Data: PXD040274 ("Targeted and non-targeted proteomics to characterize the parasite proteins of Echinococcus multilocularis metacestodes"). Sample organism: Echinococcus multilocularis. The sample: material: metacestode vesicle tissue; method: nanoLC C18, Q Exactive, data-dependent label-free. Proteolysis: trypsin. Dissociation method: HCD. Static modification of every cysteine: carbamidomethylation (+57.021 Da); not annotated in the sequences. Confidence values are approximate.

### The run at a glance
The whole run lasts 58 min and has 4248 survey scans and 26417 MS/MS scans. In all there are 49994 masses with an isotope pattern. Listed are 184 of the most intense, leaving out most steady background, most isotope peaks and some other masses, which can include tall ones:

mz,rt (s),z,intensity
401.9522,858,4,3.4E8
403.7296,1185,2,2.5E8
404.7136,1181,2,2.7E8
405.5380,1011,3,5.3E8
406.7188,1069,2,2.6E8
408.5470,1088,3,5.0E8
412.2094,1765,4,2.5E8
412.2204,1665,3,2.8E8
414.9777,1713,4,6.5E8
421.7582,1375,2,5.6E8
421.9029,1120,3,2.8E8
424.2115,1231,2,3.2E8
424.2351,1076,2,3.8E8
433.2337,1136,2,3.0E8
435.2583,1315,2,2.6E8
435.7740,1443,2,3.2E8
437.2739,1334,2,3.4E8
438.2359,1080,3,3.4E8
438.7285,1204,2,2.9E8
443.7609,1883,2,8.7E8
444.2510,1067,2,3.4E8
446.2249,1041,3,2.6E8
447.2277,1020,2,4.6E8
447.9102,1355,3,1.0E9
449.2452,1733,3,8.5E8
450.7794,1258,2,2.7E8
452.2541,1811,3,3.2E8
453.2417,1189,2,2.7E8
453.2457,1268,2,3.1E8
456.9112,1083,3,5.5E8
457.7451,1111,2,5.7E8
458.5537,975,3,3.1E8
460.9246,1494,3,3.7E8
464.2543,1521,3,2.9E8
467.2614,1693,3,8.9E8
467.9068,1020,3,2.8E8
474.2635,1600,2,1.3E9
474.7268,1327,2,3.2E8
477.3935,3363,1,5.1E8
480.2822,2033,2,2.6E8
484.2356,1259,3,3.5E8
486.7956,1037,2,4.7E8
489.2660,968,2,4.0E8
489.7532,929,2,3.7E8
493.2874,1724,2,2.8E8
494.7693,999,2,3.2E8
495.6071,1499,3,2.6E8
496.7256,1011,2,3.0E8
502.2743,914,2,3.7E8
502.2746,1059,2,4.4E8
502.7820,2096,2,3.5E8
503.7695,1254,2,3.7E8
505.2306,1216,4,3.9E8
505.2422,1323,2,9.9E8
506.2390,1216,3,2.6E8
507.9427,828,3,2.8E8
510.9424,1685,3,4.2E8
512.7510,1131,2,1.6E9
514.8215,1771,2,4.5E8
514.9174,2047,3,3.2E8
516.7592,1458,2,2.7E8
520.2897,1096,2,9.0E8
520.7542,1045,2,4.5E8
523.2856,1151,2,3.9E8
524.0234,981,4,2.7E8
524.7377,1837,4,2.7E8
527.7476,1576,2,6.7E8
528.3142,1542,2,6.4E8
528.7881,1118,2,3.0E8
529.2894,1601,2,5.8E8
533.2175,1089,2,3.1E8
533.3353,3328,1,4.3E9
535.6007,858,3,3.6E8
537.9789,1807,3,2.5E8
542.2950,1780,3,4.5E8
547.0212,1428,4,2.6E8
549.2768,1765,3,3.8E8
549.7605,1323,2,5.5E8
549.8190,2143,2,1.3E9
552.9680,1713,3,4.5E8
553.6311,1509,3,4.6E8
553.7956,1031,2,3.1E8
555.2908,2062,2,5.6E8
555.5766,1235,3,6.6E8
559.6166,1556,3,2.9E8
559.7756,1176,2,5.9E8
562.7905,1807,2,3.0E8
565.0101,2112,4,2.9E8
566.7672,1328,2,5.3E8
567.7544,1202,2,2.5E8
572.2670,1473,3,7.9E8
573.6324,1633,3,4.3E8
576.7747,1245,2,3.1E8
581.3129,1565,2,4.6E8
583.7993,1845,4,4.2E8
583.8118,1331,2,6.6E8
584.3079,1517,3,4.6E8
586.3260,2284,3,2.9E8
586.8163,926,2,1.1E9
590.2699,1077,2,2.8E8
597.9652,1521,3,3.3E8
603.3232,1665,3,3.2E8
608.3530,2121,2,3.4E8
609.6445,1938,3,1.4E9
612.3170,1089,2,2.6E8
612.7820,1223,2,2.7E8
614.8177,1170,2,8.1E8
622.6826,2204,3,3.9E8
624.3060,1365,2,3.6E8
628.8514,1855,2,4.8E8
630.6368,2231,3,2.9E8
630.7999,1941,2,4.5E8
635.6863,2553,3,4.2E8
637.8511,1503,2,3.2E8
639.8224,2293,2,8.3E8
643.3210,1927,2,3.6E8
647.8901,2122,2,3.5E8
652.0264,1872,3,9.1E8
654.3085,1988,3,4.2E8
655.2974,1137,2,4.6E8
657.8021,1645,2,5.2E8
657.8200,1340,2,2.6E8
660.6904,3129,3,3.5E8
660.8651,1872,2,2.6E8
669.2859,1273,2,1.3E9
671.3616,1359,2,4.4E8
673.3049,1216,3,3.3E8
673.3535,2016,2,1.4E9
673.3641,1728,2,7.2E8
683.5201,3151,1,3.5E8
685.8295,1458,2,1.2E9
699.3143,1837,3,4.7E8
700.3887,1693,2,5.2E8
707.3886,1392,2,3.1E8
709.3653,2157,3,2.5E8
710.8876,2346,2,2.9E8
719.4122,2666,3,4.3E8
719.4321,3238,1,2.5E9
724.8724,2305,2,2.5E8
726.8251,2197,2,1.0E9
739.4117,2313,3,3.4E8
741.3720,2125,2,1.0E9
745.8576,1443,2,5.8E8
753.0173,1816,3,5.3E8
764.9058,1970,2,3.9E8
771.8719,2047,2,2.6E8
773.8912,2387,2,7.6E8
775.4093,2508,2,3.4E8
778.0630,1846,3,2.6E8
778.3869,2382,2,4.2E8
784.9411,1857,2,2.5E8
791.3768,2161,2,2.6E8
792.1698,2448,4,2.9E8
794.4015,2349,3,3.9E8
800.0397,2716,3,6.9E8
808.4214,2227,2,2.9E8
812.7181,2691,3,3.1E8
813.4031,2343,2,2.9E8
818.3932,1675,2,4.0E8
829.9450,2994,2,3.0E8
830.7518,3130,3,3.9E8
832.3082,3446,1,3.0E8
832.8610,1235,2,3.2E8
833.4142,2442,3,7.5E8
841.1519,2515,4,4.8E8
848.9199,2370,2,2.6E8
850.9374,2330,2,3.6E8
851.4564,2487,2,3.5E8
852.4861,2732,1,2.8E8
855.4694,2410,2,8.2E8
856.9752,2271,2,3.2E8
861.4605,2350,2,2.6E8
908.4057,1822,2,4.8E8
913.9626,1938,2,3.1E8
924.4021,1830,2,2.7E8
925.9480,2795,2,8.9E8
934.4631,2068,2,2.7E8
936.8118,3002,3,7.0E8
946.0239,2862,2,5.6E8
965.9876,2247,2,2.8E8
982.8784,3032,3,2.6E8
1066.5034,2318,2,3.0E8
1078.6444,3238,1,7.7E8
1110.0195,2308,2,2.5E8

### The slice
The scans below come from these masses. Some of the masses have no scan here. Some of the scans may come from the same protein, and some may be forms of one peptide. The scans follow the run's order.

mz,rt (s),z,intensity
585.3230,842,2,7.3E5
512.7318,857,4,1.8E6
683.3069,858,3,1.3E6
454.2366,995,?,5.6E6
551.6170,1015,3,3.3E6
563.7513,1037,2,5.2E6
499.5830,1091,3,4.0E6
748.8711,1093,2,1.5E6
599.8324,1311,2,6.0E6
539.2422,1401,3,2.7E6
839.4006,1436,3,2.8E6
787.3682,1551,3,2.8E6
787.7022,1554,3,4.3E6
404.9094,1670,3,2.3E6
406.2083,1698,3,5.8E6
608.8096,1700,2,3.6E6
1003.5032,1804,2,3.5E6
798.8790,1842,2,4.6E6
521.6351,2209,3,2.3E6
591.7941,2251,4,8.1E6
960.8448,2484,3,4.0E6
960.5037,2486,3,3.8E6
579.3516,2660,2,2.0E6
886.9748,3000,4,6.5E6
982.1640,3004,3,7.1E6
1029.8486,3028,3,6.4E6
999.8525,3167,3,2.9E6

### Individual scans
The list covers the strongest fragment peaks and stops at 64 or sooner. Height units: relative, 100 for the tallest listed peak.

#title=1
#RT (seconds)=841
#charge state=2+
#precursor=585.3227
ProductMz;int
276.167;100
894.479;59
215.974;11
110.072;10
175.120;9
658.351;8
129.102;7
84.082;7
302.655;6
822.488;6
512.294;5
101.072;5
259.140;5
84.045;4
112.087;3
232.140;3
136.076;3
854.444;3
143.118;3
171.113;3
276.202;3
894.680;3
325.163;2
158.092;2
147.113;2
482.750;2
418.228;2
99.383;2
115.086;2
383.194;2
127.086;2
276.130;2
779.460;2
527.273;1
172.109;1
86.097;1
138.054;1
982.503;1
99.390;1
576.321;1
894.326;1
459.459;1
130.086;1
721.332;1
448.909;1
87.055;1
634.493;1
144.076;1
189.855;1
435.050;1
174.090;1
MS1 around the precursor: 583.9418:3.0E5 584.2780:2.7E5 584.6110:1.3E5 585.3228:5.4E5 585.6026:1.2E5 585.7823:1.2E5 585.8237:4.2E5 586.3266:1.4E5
Candidates, best first: {"VAQGRPAVDTR": 0.99}
Source protein: Brefeldin A inhibited guanine (EmuJ_000708200, A0A068Y4W7)
Matched peaks: 84.045: imm(Q-NH3); 101.072: imm(Q); 112.087: imm(R-NH3); 143.118: a2; 158.092: y1-NH3; 171.113: b2; 175.120: y1; 259.140: y2-NH3; 276.167: y2; 383.194: int. PAVD; 512.294: b5; 527.273: y10-NH3++; 576.321: parent-H2O++; 658.351: y6; 779.460: b8; 854.444: y8-NH3; 894.479: b9; 982.503: y9-NH3

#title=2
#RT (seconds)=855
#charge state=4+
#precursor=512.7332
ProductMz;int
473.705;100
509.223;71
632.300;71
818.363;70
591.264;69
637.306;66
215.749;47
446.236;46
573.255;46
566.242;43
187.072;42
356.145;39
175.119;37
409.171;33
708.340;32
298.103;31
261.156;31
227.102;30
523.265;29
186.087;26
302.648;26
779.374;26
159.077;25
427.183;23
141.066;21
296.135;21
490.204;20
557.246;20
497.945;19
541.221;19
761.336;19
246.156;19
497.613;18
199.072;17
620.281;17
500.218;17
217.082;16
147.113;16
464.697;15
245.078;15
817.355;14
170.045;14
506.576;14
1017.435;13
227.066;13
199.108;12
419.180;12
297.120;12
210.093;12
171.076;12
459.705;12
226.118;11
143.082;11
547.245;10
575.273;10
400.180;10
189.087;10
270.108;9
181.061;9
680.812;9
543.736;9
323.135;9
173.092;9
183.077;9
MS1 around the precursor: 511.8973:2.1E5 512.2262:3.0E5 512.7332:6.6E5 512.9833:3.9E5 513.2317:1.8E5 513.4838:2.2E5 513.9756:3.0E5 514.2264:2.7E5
Candidates, best first: {"HGSHATPEEANVGEGEGQNK": 0.99}
Source protein: Brefeldin A inhibited guanine (EmuJ_000708200, A0A068Y4W7)
Matched peaks: 147.113: y1; 159.077: int. GE-CO; 173.092: int. AT; 186.087: int. AN; 187.072: int. GE; 199.108: int. TP; 210.093: b4++; 227.102: int. PE; 261.156: y2; 296.135: b6++; 356.145: int. PEE; 400.180: b8-H2O++; 419.180: b4; 427.183: int. PEEA; 446.236: y4; 464.697: b9-H2O++; 473.705: b9++; 500.218: b10-H2O++; 509.223: b10++; 541.221: int. PEEAN; 566.242: b11++; 573.255: b6-H2O; 575.273: y5; 591.264: b6; 632.300: y6; 761.336: y7; 817.355: b8; 818.363: y8; 1017.435: b10

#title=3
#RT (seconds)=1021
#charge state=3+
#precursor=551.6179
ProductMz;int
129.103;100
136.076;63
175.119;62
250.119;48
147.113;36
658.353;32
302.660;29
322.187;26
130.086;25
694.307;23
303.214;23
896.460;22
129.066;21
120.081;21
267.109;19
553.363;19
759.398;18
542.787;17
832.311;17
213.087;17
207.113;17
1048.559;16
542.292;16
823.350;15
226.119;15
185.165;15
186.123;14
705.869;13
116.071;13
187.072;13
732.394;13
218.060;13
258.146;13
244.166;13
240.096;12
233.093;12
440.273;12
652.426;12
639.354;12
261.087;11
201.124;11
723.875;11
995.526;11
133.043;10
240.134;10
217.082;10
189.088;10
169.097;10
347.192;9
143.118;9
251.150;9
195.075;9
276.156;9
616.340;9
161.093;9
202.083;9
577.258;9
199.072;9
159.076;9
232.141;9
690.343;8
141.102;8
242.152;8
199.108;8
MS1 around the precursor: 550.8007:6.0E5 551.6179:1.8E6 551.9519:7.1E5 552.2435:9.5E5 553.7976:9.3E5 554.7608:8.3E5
Candidates, best first: {"GANSSLQVHTPEEKR": 0.99}
Source protein: Brefeldin A inhibited guanine (EmuJ_000708200, A0A068Y4W7)
Matched peaks: 129.066: b2; 175.119: y1; 303.214: y2; 658.353: y5; 705.869: y12++; 759.398: y6; 896.460: y7; 995.526: y8

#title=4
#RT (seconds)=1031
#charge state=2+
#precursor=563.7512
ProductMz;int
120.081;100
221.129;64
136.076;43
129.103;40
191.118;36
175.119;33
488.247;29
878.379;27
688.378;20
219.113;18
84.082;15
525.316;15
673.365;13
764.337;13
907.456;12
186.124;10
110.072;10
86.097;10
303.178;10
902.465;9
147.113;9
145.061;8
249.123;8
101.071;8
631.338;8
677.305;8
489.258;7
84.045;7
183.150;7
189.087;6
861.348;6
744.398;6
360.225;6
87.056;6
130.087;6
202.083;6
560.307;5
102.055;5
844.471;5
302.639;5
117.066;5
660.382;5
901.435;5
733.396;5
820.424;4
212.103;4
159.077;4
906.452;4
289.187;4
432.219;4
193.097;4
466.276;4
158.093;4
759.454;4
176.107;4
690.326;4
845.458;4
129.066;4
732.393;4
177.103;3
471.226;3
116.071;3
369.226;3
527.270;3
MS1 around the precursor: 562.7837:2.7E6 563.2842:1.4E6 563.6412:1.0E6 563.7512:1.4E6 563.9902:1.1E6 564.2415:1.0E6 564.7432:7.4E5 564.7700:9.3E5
Candidates, best first: {"TFNSNMEQR": 0.99}
Source protein: Brefeldin A inhibited guanine (EmuJ_000708200, A0A068Y4W7)
Matched peaks: 84.045: imm(E-H2O); 87.056: imm(N); 101.071: imm(Q); 102.055: imm(E); 120.081: imm(F); 158.093: y1-NH3; 175.119: y1; 221.129: a2; 249.123: b2; 303.178: y2; 432.219: y3; 677.305: y5; 764.337: y6; 861.348: y7-NH3; 878.379: y7

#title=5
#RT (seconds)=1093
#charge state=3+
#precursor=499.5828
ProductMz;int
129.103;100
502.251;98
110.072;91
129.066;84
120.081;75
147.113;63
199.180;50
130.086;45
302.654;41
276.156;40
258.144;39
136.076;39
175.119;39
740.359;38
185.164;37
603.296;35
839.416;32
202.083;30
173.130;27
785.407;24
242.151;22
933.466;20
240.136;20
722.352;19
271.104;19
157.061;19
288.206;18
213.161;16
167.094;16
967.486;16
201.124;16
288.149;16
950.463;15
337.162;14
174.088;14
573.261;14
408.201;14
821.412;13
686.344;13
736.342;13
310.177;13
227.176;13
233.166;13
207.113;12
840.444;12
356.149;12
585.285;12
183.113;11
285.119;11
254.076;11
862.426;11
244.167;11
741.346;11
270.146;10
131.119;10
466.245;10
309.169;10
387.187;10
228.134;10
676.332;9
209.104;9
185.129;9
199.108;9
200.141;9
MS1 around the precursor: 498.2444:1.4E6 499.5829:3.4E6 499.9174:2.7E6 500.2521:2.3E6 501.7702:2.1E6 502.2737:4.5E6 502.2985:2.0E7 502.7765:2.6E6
Relative to scan 3, the neutral mass is about 156.11 Da lighter. Shared peaks include scan 3's b2. Moved by the same mass: that scan's y2 to 147.113 (y1 here), y5 to 502.251 (y4 here), y6 to 603.296 (y5 here), y7 to 740.359 (y6 here).
Candidates, best first: {"GANSSLQVHTPEEK": 0.99}
Source protein: Brefeldin A inhibited guanine (EmuJ_000708200, A0A068Y4W7)
Matched peaks: 110.072: imm(H); 129.066: b2; 129.103: y1-H2O; 130.086: y1-NH3; 147.113: y1; 173.130: int. SL-CO; 174.088: int. NS-CO; 183.113: int. SL-H2O; 199.108: int. TP; 200.141: int. QV-CO; 201.124: int. SL; 202.083: int. NS; 228.134: int. QV; 242.151: int. LQ; 258.144: y2-H2O; 276.156: y2; 387.187: y3-H2O; 466.245: int. QVHT; 502.251: y4; 585.285: y5-H2O; 603.296: y5; 676.332: y12-NH3++; 722.352: y6-H2O; 740.359: y6; 821.412: y7-H2O; 950.463: y8-NH3; 967.486: y8

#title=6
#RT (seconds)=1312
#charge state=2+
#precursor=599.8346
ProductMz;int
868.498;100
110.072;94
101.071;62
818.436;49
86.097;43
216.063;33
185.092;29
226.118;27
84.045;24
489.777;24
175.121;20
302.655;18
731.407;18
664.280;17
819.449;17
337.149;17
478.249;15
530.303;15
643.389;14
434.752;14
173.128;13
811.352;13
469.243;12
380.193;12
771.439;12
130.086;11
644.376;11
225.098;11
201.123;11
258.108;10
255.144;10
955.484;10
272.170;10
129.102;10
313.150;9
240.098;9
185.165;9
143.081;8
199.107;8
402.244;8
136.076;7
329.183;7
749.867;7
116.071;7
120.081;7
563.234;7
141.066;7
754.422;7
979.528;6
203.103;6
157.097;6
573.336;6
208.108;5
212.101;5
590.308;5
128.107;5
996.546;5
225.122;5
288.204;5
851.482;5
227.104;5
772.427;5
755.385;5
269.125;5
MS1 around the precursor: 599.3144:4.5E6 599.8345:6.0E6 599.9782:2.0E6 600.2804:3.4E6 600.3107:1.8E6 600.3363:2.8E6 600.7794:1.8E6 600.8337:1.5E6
Candidates, best first: {"TTQPQLQNLR": 0.90}
Source protein: Brefeldin A inhibited guanine (EmuJ_000708200, A0A068Y4W7)
Matched peaks: 84.045: imm(Q-NH3); 86.097: imm(L/I); 101.071: imm(Q); 175.121: y1; 185.092: b2-H2O; 203.103: b2; 288.204: y2; 313.150: b3-H2O; 402.244: y3; 434.752: y7++; 530.303: y4; 643.389: y5; 754.422: y6-NH3; 771.439: y6; 851.482: y7-NH3; 868.498: y7; 979.528: y8-NH3; 996.546: y8

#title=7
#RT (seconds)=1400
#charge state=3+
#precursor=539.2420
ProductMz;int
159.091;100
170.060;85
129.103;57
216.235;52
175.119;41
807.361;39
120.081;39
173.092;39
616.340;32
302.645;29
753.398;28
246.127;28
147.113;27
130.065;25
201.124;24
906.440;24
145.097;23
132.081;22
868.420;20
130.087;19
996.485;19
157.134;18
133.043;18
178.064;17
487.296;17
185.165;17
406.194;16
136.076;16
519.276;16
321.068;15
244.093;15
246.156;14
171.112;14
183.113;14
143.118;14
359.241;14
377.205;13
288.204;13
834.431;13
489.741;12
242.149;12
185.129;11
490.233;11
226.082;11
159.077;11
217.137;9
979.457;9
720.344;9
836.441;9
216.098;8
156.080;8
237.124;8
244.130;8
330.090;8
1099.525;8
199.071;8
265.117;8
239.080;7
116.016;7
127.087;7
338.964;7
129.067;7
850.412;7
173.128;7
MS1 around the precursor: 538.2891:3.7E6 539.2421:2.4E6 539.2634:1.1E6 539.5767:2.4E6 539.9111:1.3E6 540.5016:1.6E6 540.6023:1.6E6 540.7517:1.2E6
Candidates, best first: {"WCCLQDHEQLAR": 0.99}
Source protein: Brefeldin A inhibited guanine (EmuJ_000708200, A0A068Y4W7)
Matched peaks: 133.043: imm(C(cam)); 159.091: imm(W); 175.119: y1; 246.156: y2; 359.241: y3; 377.205: y6++; 487.296: y4; 489.741: y8-H2O++; 490.233: y8-NH3++; 616.340: y5; 753.398: y6; 850.412: y7-H2O; 868.420: y7; 979.457: y8-NH3; 996.485: y8

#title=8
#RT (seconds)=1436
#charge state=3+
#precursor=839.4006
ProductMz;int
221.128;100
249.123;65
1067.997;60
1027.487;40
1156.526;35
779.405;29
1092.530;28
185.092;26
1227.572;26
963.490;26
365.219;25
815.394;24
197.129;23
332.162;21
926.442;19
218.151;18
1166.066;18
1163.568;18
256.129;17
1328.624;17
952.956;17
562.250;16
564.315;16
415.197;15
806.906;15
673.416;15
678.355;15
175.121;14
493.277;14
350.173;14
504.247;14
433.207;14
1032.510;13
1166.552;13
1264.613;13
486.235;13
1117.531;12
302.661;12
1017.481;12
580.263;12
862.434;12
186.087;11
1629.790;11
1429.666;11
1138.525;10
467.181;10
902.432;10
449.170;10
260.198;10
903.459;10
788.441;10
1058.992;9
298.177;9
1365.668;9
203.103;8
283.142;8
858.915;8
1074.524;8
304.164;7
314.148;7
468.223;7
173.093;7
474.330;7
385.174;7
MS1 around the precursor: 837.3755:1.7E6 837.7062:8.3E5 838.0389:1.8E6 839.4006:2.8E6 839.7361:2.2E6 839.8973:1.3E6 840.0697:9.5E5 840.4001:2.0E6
Candidates, best first: {"NAPVTETSSPEENKEDDALWKR": 0.99}
Source protein: Brefeldin A inhibited guanine (EmuJ_000708200, A0A068Y4W7)
Matched peaks: 175.121: y1; 186.087: b2; 283.142: b3; 298.177: int. PVT; 486.235: int. DALW; 673.416: y5; 788.441: y6; 815.394: y13++; 858.915: y14++; 902.432: y15++; 903.459: y7; 952.956: y16++; 1017.481: y17++; 1032.510: y8; 1058.992: y18-H2O++; 1067.997: y18++; 1117.531: y19++; 1166.066: y20++; 1629.790: y13

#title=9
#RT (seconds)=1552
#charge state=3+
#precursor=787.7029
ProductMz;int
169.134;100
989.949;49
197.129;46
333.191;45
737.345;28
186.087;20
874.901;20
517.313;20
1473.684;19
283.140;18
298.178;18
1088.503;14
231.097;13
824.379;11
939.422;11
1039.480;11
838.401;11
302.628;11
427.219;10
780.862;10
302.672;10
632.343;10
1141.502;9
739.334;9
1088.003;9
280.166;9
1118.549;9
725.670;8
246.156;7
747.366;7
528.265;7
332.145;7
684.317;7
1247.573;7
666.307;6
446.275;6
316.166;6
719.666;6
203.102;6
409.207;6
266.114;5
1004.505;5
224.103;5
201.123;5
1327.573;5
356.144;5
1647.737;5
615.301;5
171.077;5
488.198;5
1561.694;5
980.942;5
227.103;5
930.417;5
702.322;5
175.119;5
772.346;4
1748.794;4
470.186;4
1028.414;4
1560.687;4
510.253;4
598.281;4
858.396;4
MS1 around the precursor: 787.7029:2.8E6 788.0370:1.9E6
Candidates, best first: {"NAPVTETSSPEENKEDDALWK as its M+1 isotope": 0.99}
Source protein: Brefeldin A inhibited guanine (EmuJ_000708200, A0A068Y4W7)
Matched peaks: 169.134: int. PV-CO; 186.087: b2; 197.129: int. PV; 201.123: int. VT; 203.102: int. TE-CO; 227.103: int. PE; 231.097: int. TE; 266.114: b3-NH3; 280.166: int. PVT-H2O; 283.140: b3; 298.178: int. PVT; 316.166: y2-NH3; 332.145: int. TET; 333.191: y2; 356.144: int. PEE; 427.219: int. PVTE; 446.275: y3; 470.186: int. PEEN; 488.198: int. KEDD; 517.313: y4; 528.265: int. PVTET; 598.281: int. PEENK; 615.301: int. PVTETS; 632.343: y5; 725.670: y19+++; 737.345: y12++; 747.366: y6; 772.346: y13-NH3++; 780.862: y13++; 824.379: y14++; 858.396: y7-H2O; 874.901: y15++; 930.417: y16-H2O++; 939.422: y16++; 980.942: y17-H2O++; 989.949: y17++; 1004.505: y8; 1039.480: y18++; 1088.003: y19++; 1088.503: y19++ isotope; 1118.549: y9; 1473.684: y12; 1647.737: y14; 1748.794: y15

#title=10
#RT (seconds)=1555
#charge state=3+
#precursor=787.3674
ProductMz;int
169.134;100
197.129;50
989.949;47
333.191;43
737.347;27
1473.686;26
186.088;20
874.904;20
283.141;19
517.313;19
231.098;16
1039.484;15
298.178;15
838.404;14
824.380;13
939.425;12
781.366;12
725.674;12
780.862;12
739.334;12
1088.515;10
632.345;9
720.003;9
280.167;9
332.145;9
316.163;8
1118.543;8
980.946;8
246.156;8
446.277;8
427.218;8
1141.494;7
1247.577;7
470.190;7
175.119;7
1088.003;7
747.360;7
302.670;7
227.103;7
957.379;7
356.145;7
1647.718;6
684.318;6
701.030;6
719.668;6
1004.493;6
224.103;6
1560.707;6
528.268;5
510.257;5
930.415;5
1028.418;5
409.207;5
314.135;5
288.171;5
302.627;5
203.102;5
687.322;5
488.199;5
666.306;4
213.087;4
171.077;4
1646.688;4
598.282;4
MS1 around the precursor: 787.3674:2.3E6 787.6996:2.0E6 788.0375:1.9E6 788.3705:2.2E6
Relative to scan 8, this peptide measures about 156.10 Da lighter. Shared peaks include scan 8's b2 and b3. Shifted by that mass, divided by the ion's charge: scan 8's y5 to 517.313 (y4 here), y6 to 632.345 (y5 here), y7 to 747.360 (y6 here), y13 to 1473.686 (y12 here), y13++ to 737.347 (y12++ here).
Candidates, best first: {"NAPVTETSSPEENKEDDALWK": 0.99}
Source protein: Brefeldin A inhibited guanine (EmuJ_000708200, A0A068Y4W7)
Matched peaks: 169.134: int. PV-CO; 186.088: b2; 197.129: int. PV; 203.102: int. TE-CO; 213.087: int. TE-H2O; 227.103: int. PE; 231.098: int. TE; 280.167: int. PVT-H2O; 283.141: b3; 298.178: int. PVT; 314.135: int. SPE; 316.163: y2-NH3; 332.145: int. TET; 333.191: y2; 356.145: int. PEE; 427.218: int. PVTE; 446.277: y3; 470.190: int. PEEN; 488.199: int. KEDD; 517.313: y4; 528.268: int. PVTET; 598.282: int. PEENK; 632.345: y5; 725.674: y19+++; 737.347: y12++; 747.360: y6; 780.862: y13++; 781.366: parent-H2O+++; 824.380: y14++; 874.904: y15++; 930.415: y16-H2O++; 939.425: y16++; 980.946: y17-H2O++; 989.949: y17++; 1039.484: y18++; 1088.003: y19++; 1118.543: y9; 1247.577: y10; 1473.686: y12; 1560.707: y13

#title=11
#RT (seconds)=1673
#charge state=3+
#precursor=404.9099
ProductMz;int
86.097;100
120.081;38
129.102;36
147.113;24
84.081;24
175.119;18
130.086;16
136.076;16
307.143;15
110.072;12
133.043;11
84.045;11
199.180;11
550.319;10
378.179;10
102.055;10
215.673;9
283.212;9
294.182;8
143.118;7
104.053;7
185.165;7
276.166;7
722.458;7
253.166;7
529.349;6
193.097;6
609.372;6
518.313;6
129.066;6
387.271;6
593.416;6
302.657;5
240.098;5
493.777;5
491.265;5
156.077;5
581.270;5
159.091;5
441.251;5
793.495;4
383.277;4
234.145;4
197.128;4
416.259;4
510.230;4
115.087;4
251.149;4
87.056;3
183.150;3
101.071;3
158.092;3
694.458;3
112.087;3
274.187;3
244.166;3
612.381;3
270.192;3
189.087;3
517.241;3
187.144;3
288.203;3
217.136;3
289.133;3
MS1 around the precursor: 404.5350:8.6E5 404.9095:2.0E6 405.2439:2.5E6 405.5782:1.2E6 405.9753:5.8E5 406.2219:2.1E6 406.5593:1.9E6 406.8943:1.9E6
Candidates, best first: {"LLRPLELACK": 0.99}
Source protein: Brefeldin A inhibited guanine (EmuJ_000708200, A0A068Y4W7)
Matched peaks: 84.045: imm(E-H2O); 84.081: imm(K-NH3); 86.097: imm(L/I); 102.055: imm(E); 112.087: imm(R-NH3); 129.102: y1-H2O; 130.086: y1-NH3; 133.043: imm(C(cam)); 147.113: y1; 199.180: a2; 288.203: b5-H2O++; 289.133: y2-H2O; 307.143: y2; 378.179: y3; 383.277: b3; 491.265: y4; 493.777: y8++; 550.319: y9++; 593.416: b5; 694.458: a6; 722.458: b6

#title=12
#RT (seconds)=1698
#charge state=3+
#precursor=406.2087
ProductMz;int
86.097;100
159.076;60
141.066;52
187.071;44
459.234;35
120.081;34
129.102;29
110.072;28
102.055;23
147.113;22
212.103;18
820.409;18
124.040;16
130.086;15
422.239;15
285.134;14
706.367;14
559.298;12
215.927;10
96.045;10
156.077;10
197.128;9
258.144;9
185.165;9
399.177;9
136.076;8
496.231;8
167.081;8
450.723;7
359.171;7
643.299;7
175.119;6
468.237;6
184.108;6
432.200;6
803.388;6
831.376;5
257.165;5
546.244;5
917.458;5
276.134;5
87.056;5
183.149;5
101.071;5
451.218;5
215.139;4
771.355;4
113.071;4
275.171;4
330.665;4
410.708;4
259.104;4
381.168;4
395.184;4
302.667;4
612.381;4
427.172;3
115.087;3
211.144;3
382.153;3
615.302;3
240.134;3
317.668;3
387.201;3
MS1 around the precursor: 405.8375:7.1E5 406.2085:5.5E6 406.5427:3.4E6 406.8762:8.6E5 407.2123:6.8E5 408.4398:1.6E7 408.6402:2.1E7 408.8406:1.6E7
Candidates, best first: {"GELPNFHFQK": 0.99}
Source protein: Brefeldin A inhibited guanine (EmuJ_000708200, A0A068Y4W7)
Matched peaks: 86.097: imm(L/I); 87.056: imm(N); 101.071: imm(Q); 102.055: imm(E); 110.072: imm(H); 120.081: imm(F); 129.102: y1-H2O; 130.086: y1-NH3; 147.113: y1; 159.076: a2; 183.149: int. LP-CO; 184.108: int. PN-CO; 187.071: b2; 211.144: int. LP; 212.103: int. PN; 258.144: y2-NH3; 275.171: y2; 276.134: int. FQ; 285.134: int. FH; 359.171: int. PNF; 387.201: y9+++; 399.177: int. NFH; 410.708: y6++; 422.239: y3; 432.200: int. FHF; 450.723: y7-NH3++; 459.234: y7++; 496.231: int. PNFH; 546.244: int. NFHF; 559.298: y4; 643.299: int. PNFHF; 706.367: y5; 771.355: int. PNFHFQ; 803.388: y6-NH3; 820.409: y6; 917.458: y7

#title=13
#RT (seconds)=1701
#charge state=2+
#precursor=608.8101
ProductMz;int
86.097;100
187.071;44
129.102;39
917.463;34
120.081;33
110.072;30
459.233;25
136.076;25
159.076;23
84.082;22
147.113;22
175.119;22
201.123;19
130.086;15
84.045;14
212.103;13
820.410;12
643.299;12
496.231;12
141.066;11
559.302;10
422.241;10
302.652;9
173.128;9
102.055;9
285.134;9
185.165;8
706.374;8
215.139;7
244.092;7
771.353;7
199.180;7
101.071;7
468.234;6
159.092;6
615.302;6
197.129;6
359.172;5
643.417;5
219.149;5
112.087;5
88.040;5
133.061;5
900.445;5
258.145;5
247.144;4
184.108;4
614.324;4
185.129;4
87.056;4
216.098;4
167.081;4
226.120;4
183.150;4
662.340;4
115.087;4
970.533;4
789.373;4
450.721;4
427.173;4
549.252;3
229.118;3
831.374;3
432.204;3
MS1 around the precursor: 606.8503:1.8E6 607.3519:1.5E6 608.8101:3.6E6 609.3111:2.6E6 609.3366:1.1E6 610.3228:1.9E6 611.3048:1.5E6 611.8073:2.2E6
Same neutral mass as scan 12, at another charge and at about the same time. Recurring here: scan 12's b2, y1, y3, y4, y5, y6, y7 and y7++.
Candidates, best first: {"GELPNFHFQK": 0.99}
Source protein: Brefeldin A inhibited guanine (EmuJ_000708200, A0A068Y4W7)
Matched peaks: 84.045: imm(E-H2O); 84.082: imm(K-NH3); 86.097: imm(L/I); 87.056: imm(N); 101.071: imm(Q); 102.055: imm(E); 110.072: imm(H); 120.081: imm(F); 129.102: y1-H2O; 130.086: y1-NH3; 147.113: y1; 159.076: a2; 184.108: int. PN-CO; 187.071: b2; 212.103: int. PN; 258.145: y2-NH3; 285.134: int. FH; 359.172: int. PNF; 422.241: y3; 432.204: int. FHF; 450.721: y7-NH3++; 459.233: y7++; 496.231: int. PNFH; 559.302: y4; 643.299: int. PNFHF; 706.374: y5; 771.353: int. PNFHFQ; 820.410: y6; 900.445: y7-NH3; 917.463: y7

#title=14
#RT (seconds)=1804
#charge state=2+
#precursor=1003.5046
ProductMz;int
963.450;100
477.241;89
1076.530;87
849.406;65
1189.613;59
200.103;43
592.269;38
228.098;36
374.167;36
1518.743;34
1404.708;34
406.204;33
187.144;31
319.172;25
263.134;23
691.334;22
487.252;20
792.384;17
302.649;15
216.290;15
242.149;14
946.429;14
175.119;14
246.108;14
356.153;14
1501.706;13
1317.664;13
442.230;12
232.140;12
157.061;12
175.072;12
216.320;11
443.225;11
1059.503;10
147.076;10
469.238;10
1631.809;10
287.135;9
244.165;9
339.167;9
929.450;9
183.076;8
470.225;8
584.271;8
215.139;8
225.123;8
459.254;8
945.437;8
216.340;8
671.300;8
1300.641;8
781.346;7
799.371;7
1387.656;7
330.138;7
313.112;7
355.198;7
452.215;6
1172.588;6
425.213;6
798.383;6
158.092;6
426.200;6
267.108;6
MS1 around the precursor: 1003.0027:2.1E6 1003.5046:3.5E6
Candidates, best first: {"SSAQLNSQLLNGTVDASSGR as its M+1 isotope": 0.99}
Source protein: Brefeldin A inhibited guanine (EmuJ_000708200, A0A068Y4W7)
Matched peaks: 147.076: a2; 157.061: b2-H2O; 158.092: y1-NH3; 175.072: b2; 175.119: y1; 200.103: int. AQ; 228.098: b3-H2O; 232.140: y2; 242.149: int. QL; 246.108: b3; 287.135: int. SAQ; 319.172: y3; 330.138: int. NSQ; 356.153: b4-H2O; 374.167: b4; 406.204: y4; 443.225: int. QLNS; 459.254: a5; 469.238: b5-H2O; 470.225: b5-NH3; 477.241: y5; 487.252: b5; 584.271: b6-NH3; 592.269: y6; 671.300: b7-NH3; 691.334: y7; 792.384: y8; 798.383: b8-H2O; 849.406: y9; 945.437: y10-H2O; 946.429: y10-NH3; 963.450: y10; 1059.503: y11-NH3; 1076.530: y11; 1172.588: y12-NH3; 1189.613: y12; 1300.641: y13-NH3; 1317.664: y13; 1404.708: y14; 1518.743: y15

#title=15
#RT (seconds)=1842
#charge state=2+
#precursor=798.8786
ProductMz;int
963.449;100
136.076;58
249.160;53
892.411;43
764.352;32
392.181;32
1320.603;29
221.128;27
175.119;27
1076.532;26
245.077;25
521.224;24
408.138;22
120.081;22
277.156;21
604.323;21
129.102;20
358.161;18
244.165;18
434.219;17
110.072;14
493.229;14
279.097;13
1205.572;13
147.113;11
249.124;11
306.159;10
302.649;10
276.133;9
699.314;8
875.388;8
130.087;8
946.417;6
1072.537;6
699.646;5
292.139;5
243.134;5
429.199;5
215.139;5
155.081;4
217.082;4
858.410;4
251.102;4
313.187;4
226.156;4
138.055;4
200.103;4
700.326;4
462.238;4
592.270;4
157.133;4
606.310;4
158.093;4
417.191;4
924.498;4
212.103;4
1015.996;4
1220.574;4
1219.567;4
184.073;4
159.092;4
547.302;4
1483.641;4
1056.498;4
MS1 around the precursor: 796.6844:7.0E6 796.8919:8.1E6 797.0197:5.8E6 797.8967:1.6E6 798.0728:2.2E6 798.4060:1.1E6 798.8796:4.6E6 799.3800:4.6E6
Candidates, best first: {"IYDEIAQCGIQMR": 0.99}
Source protein: Brefeldin A inhibited guanine (EmuJ_000708200, A0A068Y4W7)
Matched peaks: 136.076: imm(Y); 158.093: y1-NH3; 175.119: y1; 200.103: int. AQ; 215.139: int. EI-CO; 217.082: int. DE-CO; 243.134: int. EI; 245.077: int. DE; 249.160: a2; 251.102: int. YD-CO; 277.156: b2; 279.097: int. YD; 306.159: y2; 313.187: int. IAQ; 358.161: int. DEI; 392.181: b3; 408.138: int. YDE; 417.191: y3-NH3; 429.199: int. DEIA; 434.219: y3; 493.229: a4; 521.224: b4; 547.302: y4; 604.323: y5; 764.352: y6; 875.388: y7-NH3; 892.411: y7; 946.417: y8-NH3; 963.449: y8; 1076.532: y9; 1205.572: y10; 1320.603: y11

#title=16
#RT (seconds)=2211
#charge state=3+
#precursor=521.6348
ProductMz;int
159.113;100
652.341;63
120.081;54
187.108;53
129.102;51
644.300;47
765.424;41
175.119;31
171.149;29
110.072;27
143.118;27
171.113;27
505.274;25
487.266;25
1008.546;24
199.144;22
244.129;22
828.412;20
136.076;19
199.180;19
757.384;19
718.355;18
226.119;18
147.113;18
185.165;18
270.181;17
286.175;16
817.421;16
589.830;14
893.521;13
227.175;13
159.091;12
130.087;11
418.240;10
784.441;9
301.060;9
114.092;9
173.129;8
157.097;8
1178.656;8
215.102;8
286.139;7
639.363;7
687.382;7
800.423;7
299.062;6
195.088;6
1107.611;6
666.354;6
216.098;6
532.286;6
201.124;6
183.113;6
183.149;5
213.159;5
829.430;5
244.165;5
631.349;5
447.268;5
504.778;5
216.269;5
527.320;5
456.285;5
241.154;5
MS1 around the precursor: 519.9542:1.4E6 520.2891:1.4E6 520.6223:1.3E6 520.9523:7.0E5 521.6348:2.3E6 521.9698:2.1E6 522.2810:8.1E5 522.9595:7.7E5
Candidates, best first: {"SVVVAVDKIFSGSVR": 0.99}
Source protein: Brefeldin A inhibited guanine (EmuJ_000708200, A0A068Y4W7)
Matched peaks: 120.081: imm(F); 143.118: int. VA-CO; 159.113: a2; 171.113: int. VA; 171.149: int. VV-CO; 175.119: y1; 187.108: b2; 199.144: int. VV; 215.102: int. VD; 244.129: int. DK; 270.181: int. VVA; 286.139: int. AVD; 286.175: b3; 418.240: y4; 447.268: y8++; 456.285: b5; 487.266: y5-H2O; 504.778: y9++; 505.274: y5; 589.830: y11++; 639.363: y12++; 652.341: y6; 765.424: y7; 893.521: y8; 1008.546: y9; 1107.611: y10; 1178.656: y11

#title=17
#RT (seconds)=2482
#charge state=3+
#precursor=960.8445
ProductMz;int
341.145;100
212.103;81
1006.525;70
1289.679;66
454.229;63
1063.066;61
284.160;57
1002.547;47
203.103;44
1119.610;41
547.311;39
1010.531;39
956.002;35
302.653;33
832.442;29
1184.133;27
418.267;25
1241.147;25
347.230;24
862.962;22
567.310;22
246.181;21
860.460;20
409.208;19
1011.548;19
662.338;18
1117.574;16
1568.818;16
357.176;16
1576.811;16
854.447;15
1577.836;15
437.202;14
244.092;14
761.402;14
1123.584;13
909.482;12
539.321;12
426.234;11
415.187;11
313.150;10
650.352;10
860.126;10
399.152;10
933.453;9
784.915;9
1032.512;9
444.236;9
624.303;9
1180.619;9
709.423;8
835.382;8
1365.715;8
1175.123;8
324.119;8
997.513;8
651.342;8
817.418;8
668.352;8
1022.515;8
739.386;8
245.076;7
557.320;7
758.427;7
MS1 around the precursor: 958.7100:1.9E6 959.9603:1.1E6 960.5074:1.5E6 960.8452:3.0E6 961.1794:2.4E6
Candidates, best first: {"TTVPNELLTWRPGPTVDGIAVDEATVK as its M+1 isotope": 0.99}
Source protein: Brefeldin A inhibited guanine (EmuJ_000708200, A0A068Y4W7)
Matched peaks: 203.103: b2; 212.103: int. PN; 244.092: int. NE; 245.076: int. DE; 246.181: y2; 284.160: b3-H2O; 341.145: int. PNE; 347.230: y3; 357.176: int. NEL; 418.267: y4; 444.236: int. TWR; 454.229: int. PNEL; 547.311: y5; 557.320: int. LTWR; 567.310: int. PNELL; 624.303: b6-H2O; 662.338: y6; 761.402: y7; 784.915: y16++; 832.442: y8; 854.447: y17-NH3++; 860.126: y24+++; 860.460: y24+++ isotope; 862.962: y17++; 956.002: y18++; 997.513: y19-H2O++; 1002.547: y10; 1006.525: y19++; 1063.066: y20++; 1117.574: y11; 1119.610: y21++; 1175.123: y22-H2O++; 1184.133: y22++; 1241.147: y23++; 1289.679: y24++; 1568.818: y16

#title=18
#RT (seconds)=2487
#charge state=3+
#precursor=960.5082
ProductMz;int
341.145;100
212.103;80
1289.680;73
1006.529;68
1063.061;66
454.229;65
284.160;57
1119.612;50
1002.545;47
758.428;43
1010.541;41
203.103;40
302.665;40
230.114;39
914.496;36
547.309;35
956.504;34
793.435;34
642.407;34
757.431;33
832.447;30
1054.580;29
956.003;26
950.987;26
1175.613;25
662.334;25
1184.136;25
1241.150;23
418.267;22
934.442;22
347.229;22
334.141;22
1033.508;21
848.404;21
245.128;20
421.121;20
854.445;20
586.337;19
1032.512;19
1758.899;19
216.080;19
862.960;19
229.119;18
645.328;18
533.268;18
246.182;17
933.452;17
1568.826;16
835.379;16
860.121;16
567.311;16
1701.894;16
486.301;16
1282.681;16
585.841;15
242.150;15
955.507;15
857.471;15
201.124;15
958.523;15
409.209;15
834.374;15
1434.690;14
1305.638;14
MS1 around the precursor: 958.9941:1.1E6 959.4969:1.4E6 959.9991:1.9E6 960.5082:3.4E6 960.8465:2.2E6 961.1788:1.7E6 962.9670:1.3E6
Candidates, best first: {"TTVPNELLTWRPGPTVDGIAVDEATVK": 0.99}
Source protein: Brefeldin A inhibited guanine (EmuJ_000708200, A0A068Y4W7)
Matched peaks: 201.124: y4-NH3++; 203.103: b2; 242.150: int. GIA; 246.182: y2; 284.160: b3-H2O; 341.145: int. PNE; 347.229: y3; 418.267: y4; 454.229: int. PNEL; 547.309: y5; 567.311: int. PNELL; 662.334: y6; 832.447: y8; 854.445: y17-NH3++; 860.121: y24+++; 862.960: y17++; 956.003: y18++; 956.504: y18++ isotope; 1002.545: y10; 1006.529: y19++; 1063.061: y20++; 1119.612: y21++; 1175.613: y22-NH3++; 1184.136: y22++; 1241.150: y23++; 1289.680: y24++; 1568.826: y16
Probable second peptide in the scan: FGEWVEVVVDDRLPTR (2+), giving 334.141: b3; 486.301: y4; 642.407: y5; 757.431: y6

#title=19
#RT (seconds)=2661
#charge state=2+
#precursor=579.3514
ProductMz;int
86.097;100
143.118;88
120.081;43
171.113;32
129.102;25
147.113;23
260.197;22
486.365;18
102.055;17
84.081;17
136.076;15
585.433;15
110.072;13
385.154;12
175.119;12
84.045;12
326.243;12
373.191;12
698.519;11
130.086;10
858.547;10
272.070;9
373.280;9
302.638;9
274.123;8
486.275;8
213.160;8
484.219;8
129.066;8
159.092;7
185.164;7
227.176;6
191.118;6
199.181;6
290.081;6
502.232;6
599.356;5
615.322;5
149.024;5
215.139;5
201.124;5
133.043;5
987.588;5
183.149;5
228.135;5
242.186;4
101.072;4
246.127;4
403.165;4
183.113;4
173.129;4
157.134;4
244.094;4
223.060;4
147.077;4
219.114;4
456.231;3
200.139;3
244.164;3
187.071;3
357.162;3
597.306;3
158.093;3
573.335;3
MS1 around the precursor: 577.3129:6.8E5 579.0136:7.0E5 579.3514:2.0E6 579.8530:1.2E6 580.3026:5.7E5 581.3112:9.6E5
Candidates, best first: {"GLECLVLILK": 0.99}
Source protein: Brefeldin A inhibited guanine (EmuJ_000708200, A0A068Y4W7)
Matched peaks: 84.045: imm(E-H2O); 84.081: imm(K-NH3); 86.097: imm(L/I); 102.055: imm(E); 129.102: y1-H2O; 130.086: y1-NH3; 133.043: imm(C(cam)); 143.118: a2; 147.113: y1; 171.113: b2; 185.164: int. LV-CO; 199.181: int. LI-CO; 213.160: int. LV; 227.176: int. LI; 242.186: y2-H2O; 246.127: int. CL-CO; 260.197: y2; 272.070: int. EC-H2O; 274.123: int. CL; 290.081: int. EC; 326.243: int. LVL; 373.191: int. CLV; 373.280: y3; 385.154: int. LEC-H2O; 403.165: int. LEC; 486.275: int. CLVL; 486.365: y4; 502.232: int. ECLV; 585.433: y5; 698.519: y6; 858.547: y7; 987.588: y8

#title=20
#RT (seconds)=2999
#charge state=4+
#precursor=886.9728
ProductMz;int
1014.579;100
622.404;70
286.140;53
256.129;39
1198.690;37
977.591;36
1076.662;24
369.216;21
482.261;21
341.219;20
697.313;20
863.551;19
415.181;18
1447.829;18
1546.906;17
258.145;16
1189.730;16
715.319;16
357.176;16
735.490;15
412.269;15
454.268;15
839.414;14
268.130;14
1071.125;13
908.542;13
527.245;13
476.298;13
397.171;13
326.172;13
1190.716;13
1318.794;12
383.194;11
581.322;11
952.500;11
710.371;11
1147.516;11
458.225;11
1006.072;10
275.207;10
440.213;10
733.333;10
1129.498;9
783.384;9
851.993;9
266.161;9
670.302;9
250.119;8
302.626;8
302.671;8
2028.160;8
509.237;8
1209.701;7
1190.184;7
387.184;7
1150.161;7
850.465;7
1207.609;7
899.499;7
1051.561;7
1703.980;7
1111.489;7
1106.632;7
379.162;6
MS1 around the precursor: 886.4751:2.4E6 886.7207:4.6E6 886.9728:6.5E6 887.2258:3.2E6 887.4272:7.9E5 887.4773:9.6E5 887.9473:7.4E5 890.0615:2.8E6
Candidates, best first: {"DGIATSSTPSTEPSALPDLGVVEELVNGALPLHKK as its M+2 isotope": 0.99}
Source protein: Brefeldin A inhibited guanine (EmuJ_000708200, A0A068Y4W7)
Matched peaks: 256.129: int. PSA; 258.145: a3; 266.161: int. HK; 268.130: b3-H2O; 275.207: y2; 286.140: b3; 326.172: int. LPD; 357.176: b4; 369.216: int. PSAL; 383.194: int. PDLG; 412.269: y3; 415.181: int. PSTE; 440.213: b5-H2O; 458.225: b5; 476.298: int. PLHK; 482.261: int. PDLGV; 527.245: b6-H2O; 622.404: y5; 715.319: b8-H2O; 733.333: b8; 735.490: y6; 851.993: y16++; 863.551: y8; 908.542: y17++; 977.591: y9; 1006.072: y19-NH3++; 1014.579: y19++; 1071.125: y20++; 1076.662: y10; 1106.632: y21++; 1129.498: b12-H2O; 1147.516: b12; 1150.161: y22++; 1189.730: y11; 1190.184: y23-NH3++; 1198.690: y23++; 1318.794: y12; 1447.829: y13; 1546.906: y14; 2028.160: y19

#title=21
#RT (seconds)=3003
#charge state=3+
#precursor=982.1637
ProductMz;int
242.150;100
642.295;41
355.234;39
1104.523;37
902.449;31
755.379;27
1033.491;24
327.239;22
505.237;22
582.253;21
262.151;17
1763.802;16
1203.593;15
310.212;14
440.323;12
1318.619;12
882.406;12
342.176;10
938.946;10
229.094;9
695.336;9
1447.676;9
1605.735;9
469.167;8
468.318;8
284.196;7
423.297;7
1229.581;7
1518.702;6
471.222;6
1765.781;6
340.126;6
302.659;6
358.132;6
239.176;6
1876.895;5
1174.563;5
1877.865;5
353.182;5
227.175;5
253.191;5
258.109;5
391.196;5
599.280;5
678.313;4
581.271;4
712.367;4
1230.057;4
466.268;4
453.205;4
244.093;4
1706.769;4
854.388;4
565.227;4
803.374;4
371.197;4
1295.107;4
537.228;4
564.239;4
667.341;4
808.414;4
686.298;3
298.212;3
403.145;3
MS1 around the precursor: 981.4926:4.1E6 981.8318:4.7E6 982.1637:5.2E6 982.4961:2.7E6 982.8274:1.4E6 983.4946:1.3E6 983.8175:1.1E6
Candidates, best first: {"GLALLQENNLLGTSAEDVAMFLHNESR as its M+2 isotope": 0.75, "GLALLQEN[+0.9840]NLLGTSAEDVAMFLHNESR as its M+1 isotope": 0.10, "GLALLQENN[+0.9840]LLGTSAEDVAMFLHNESR as its M+1 isotope": 0.10}
The extra dalton could be deamidation or an isotope peak.
Source protein: Brefeldin A inhibited guanine (EmuJ_000708200, A0A068Y4W7)
Matched peaks for the first candidate: 227.175: int. LL; 229.094: int. NN; 242.150: b3; 244.093: int. EN; 258.109: int. QE; 262.151: y2; 284.196: int. LLG; 298.212: int. LAL; 327.239: a4; 342.176: int. NNL; 355.234: b4; 391.196: y3; 403.145: int. SAED; 440.323: a5; 468.318: b5; 471.222: int. ENNL; 505.237: y4; 642.295: y5; 755.379: y6; 803.374: y14++; 882.406: y16++; 902.449: y7; 938.946: y17++; 1033.491: y8; 1104.523: y9; 1203.593: y10; 1318.619: y11; 1447.676: y12; 1518.702: y13; 1605.735: y14; 1706.769: y15; 1763.802: y16; 1876.895: y17

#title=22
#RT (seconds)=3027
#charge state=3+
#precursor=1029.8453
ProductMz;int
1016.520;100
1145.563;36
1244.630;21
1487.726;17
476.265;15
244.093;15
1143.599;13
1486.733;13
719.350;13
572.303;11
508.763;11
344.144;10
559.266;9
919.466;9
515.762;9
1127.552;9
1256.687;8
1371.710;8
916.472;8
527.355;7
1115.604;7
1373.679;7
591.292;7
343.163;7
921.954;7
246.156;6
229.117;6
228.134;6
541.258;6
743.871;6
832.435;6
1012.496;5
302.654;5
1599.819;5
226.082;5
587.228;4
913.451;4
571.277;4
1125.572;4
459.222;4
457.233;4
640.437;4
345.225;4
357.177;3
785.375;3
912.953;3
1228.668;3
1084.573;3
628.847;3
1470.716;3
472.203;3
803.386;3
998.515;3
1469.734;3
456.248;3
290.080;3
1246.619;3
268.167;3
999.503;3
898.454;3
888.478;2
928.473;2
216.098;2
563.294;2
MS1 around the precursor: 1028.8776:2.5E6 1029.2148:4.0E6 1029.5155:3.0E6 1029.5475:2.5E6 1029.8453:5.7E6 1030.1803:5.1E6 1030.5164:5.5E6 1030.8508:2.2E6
Candidates, best first: {"ECIRPFLNILDDINEVEPSIQDMVAR as its M+1 isotope": 0.99}
Source protein: Brefeldin A inhibited guanine (EmuJ_000708200, A0A068Y4W7)
Matched peaks: 216.098: int. NE-CO; 226.082: int. NE-H2O; 228.134: int. LN; 229.117: int. LD; 244.093: int. NE; 246.156: y2; 290.080: b2; 343.163: int. DIN; 344.144: int. LDD; 345.225: y3; 357.177: int. INE; 456.248: int. NILD; 457.233: int. ILDD; 472.203: int. DINE; 476.265: y4; 508.763: y9++; 515.762: b8++; 541.258: b4-H2O; 559.266: b4; 563.294: b9-H2O++; 572.303: b9++; 591.292: y5; 628.847: b10++; 719.350: y6; 743.871: b12++; 785.375: b6-H2O; 803.386: b6; 832.435: y7; 888.478: a7; 898.454: b7-H2O; 912.953: b15-H2O++; 913.451: b15-NH3++; 916.472: b7; 919.466: y8; 921.954: b15++; 998.515: y9-H2O; 1012.496: b8-H2O; 1016.520: y9; 1115.604: a9; 1127.552: y10-H2O; 1143.599: b9; 1145.563: y10; 1244.630: y11; 1256.687: b10; 1371.710: b11; 1373.679: y12; 1486.733: b12; 1487.726: y13; 1599.819: b13

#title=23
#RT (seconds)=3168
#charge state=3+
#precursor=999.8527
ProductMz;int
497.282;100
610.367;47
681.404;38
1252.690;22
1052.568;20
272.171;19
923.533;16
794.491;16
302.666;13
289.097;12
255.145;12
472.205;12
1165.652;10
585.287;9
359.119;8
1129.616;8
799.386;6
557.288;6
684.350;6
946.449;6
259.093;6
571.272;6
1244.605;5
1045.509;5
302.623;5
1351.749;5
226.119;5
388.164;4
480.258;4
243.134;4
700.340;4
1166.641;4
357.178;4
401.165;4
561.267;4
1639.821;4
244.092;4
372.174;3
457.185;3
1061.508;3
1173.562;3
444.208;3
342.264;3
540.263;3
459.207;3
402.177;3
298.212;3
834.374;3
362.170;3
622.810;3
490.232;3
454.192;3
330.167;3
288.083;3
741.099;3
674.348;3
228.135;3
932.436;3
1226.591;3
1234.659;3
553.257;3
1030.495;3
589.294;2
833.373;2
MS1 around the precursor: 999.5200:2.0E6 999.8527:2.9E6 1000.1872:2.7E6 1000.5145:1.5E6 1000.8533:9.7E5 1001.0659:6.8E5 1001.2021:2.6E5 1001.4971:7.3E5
Candidates, best first: {"LDGDAIVDFVQALCQVSLEELALPQPR as its M+1 isotope": 0.99}
Source protein: Brefeldin A inhibited guanine (EmuJ_000708200, A0A068Y4W7)
Matched peaks: 226.119: int. PQ; 228.135: int. VQ; 243.134: int. LE; 244.092: int. GDA; 255.145: y2-NH3; 259.093: int. EE; 272.171: y2; 288.083: int. DGD; 289.097: int. CQ; 298.212: int. LAL; 330.167: int. SLE; 357.178: int. GDAI; 359.119: int. DGDA; 362.170: int. VDF; 372.174: int. LEE; 388.164: int. CQV; 401.165: b4; 402.177: int. LCQ; 444.208: a5; 454.192: b5-H2O; 459.207: int. SLEE; 472.205: b5; 480.258: y4-NH3; 490.232: int. DFVQ; 497.282: y4; 557.288: a6; 585.287: b6; 610.367: y5; 681.404: y6; 684.350: b7; 794.491: y7; 799.386: b8; 923.533: y8; 946.449: b9; 1045.509: b10; 1052.568: y9; 1165.652: y10; 1173.562: b11; 1226.591: b12-H2O; 1234.659: y11-H2O; 1244.605: b12; 1252.690: y11; 1351.749: y12; 1639.821: y14

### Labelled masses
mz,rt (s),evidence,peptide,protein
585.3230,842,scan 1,VAQGRPAVDTR,Brefeldin A inhibited guanine (A0A068Y4W7)
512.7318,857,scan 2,HGSHATPEEANVGEGEGQNK,Brefeldin A inhibited guanine (A0A068Y4W7)
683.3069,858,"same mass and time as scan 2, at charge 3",HGSHATPEEANVGEGEGQNK,Brefeldin A inhibited guanine (A0A068Y4W7)
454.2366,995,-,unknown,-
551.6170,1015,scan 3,GANSSLQVHTPEEKR,Brefeldin A inhibited guanine (A0A068Y4W7)
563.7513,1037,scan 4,TFNSNMEQR,Brefeldin A inhibited guanine (A0A068Y4W7)
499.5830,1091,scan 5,GANSSLQVHTPEEK,Brefeldin A inhibited guanine (A0A068Y4W7)
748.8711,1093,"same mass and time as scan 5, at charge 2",GANSSLQVHTPEEK,Brefeldin A inhibited guanine (A0A068Y4W7)
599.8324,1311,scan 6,TTQPQLQNLR,Brefeldin A inhibited guanine (A0A068Y4W7)
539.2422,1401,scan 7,WCCLQDHEQLAR,Brefeldin A inhibited guanine (A0A068Y4W7)
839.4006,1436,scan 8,NAPVTETSSPEENKEDDALWKR,Brefeldin A inhibited guanine (A0A068Y4W7)
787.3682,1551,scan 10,NAPVTETSSPEENKEDDALWK,Brefeldin A inhibited guanine (A0A068Y4W7)
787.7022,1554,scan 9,NAPVTETSSPEENKEDDALWK as its M+1 isotope,Brefeldin A inhibited guanine (A0A068Y4W7)
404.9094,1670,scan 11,LLRPLELACK,Brefeldin A inhibited guanine (A0A068Y4W7)
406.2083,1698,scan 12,GELPNFHFQK,Brefeldin A inhibited guanine (A0A068Y4W7)
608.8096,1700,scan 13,GELPNFHFQK,Brefeldin A inhibited guanine (A0A068Y4W7)
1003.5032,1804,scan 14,SSAQLNSQLLNGTVDASSGR as its M+1 isotope,Brefeldin A inhibited guanine (A0A068Y4W7)
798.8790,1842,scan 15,IYDEIAQCGIQMR,Brefeldin A inhibited guanine (A0A068Y4W7)
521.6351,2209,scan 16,SVVVAVDKIFSGSVR,Brefeldin A inhibited guanine (A0A068Y4W7)
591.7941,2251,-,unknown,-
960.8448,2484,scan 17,TTVPNELLTWRPGPTVDGIAVDEATVK as its M+1 isotope,Brefeldin A inhibited guanine (A0A068Y4W7)
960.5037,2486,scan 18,TTVPNELLTWRPGPTVDGIAVDEATVK,Brefeldin A inhibited guanine (A0A068Y4W7)
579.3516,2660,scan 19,GLECLVLILK,Brefeldin A inhibited guanine (A0A068Y4W7)
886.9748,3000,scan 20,DGIATSSTPSTEPSALPDLGVVEELVNGALPLHKK as its M+2 isotope,Brefeldin A inhibited guanine (A0A068Y4W7)
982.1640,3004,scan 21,GLALLQENNLLGTSAEDVAMFLHNESR as its M+2 isotope (uncertain),Brefeldin A inhibited guanine (A0A068Y4W7)
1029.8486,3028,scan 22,ECIRPFLNILDDINEVEPSIQDMVAR as its M+1 isotope,Brefeldin A inhibited guanine (A0A068Y4W7)
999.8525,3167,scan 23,LDGDAIVDFVQALCQVSLEELALPQPR as its M+1 isotope,Brefeldin A inhibited guanine (A0A068Y4W7)

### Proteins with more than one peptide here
- Scans 1, 2, 3, 4, 5, 6, 7, 8, 9, 10, 11, 12, 13, 14, 15, 16, 17, 18, 19, 20, 21, 22 and 23: 20 peptides of Brefeldin A inhibited guanine (EmuJ_000708200, A0A068Y4W7). These scans cover residues 111-120, 619-639, 642-651, 731-757, 906-918, 1148-1167, 1204-1245, 1308-1343, 1456-1477, 1624-1635, 1670-1696, 1747-1781, 1789-1823 and 1850-1858 of its 1988 residues.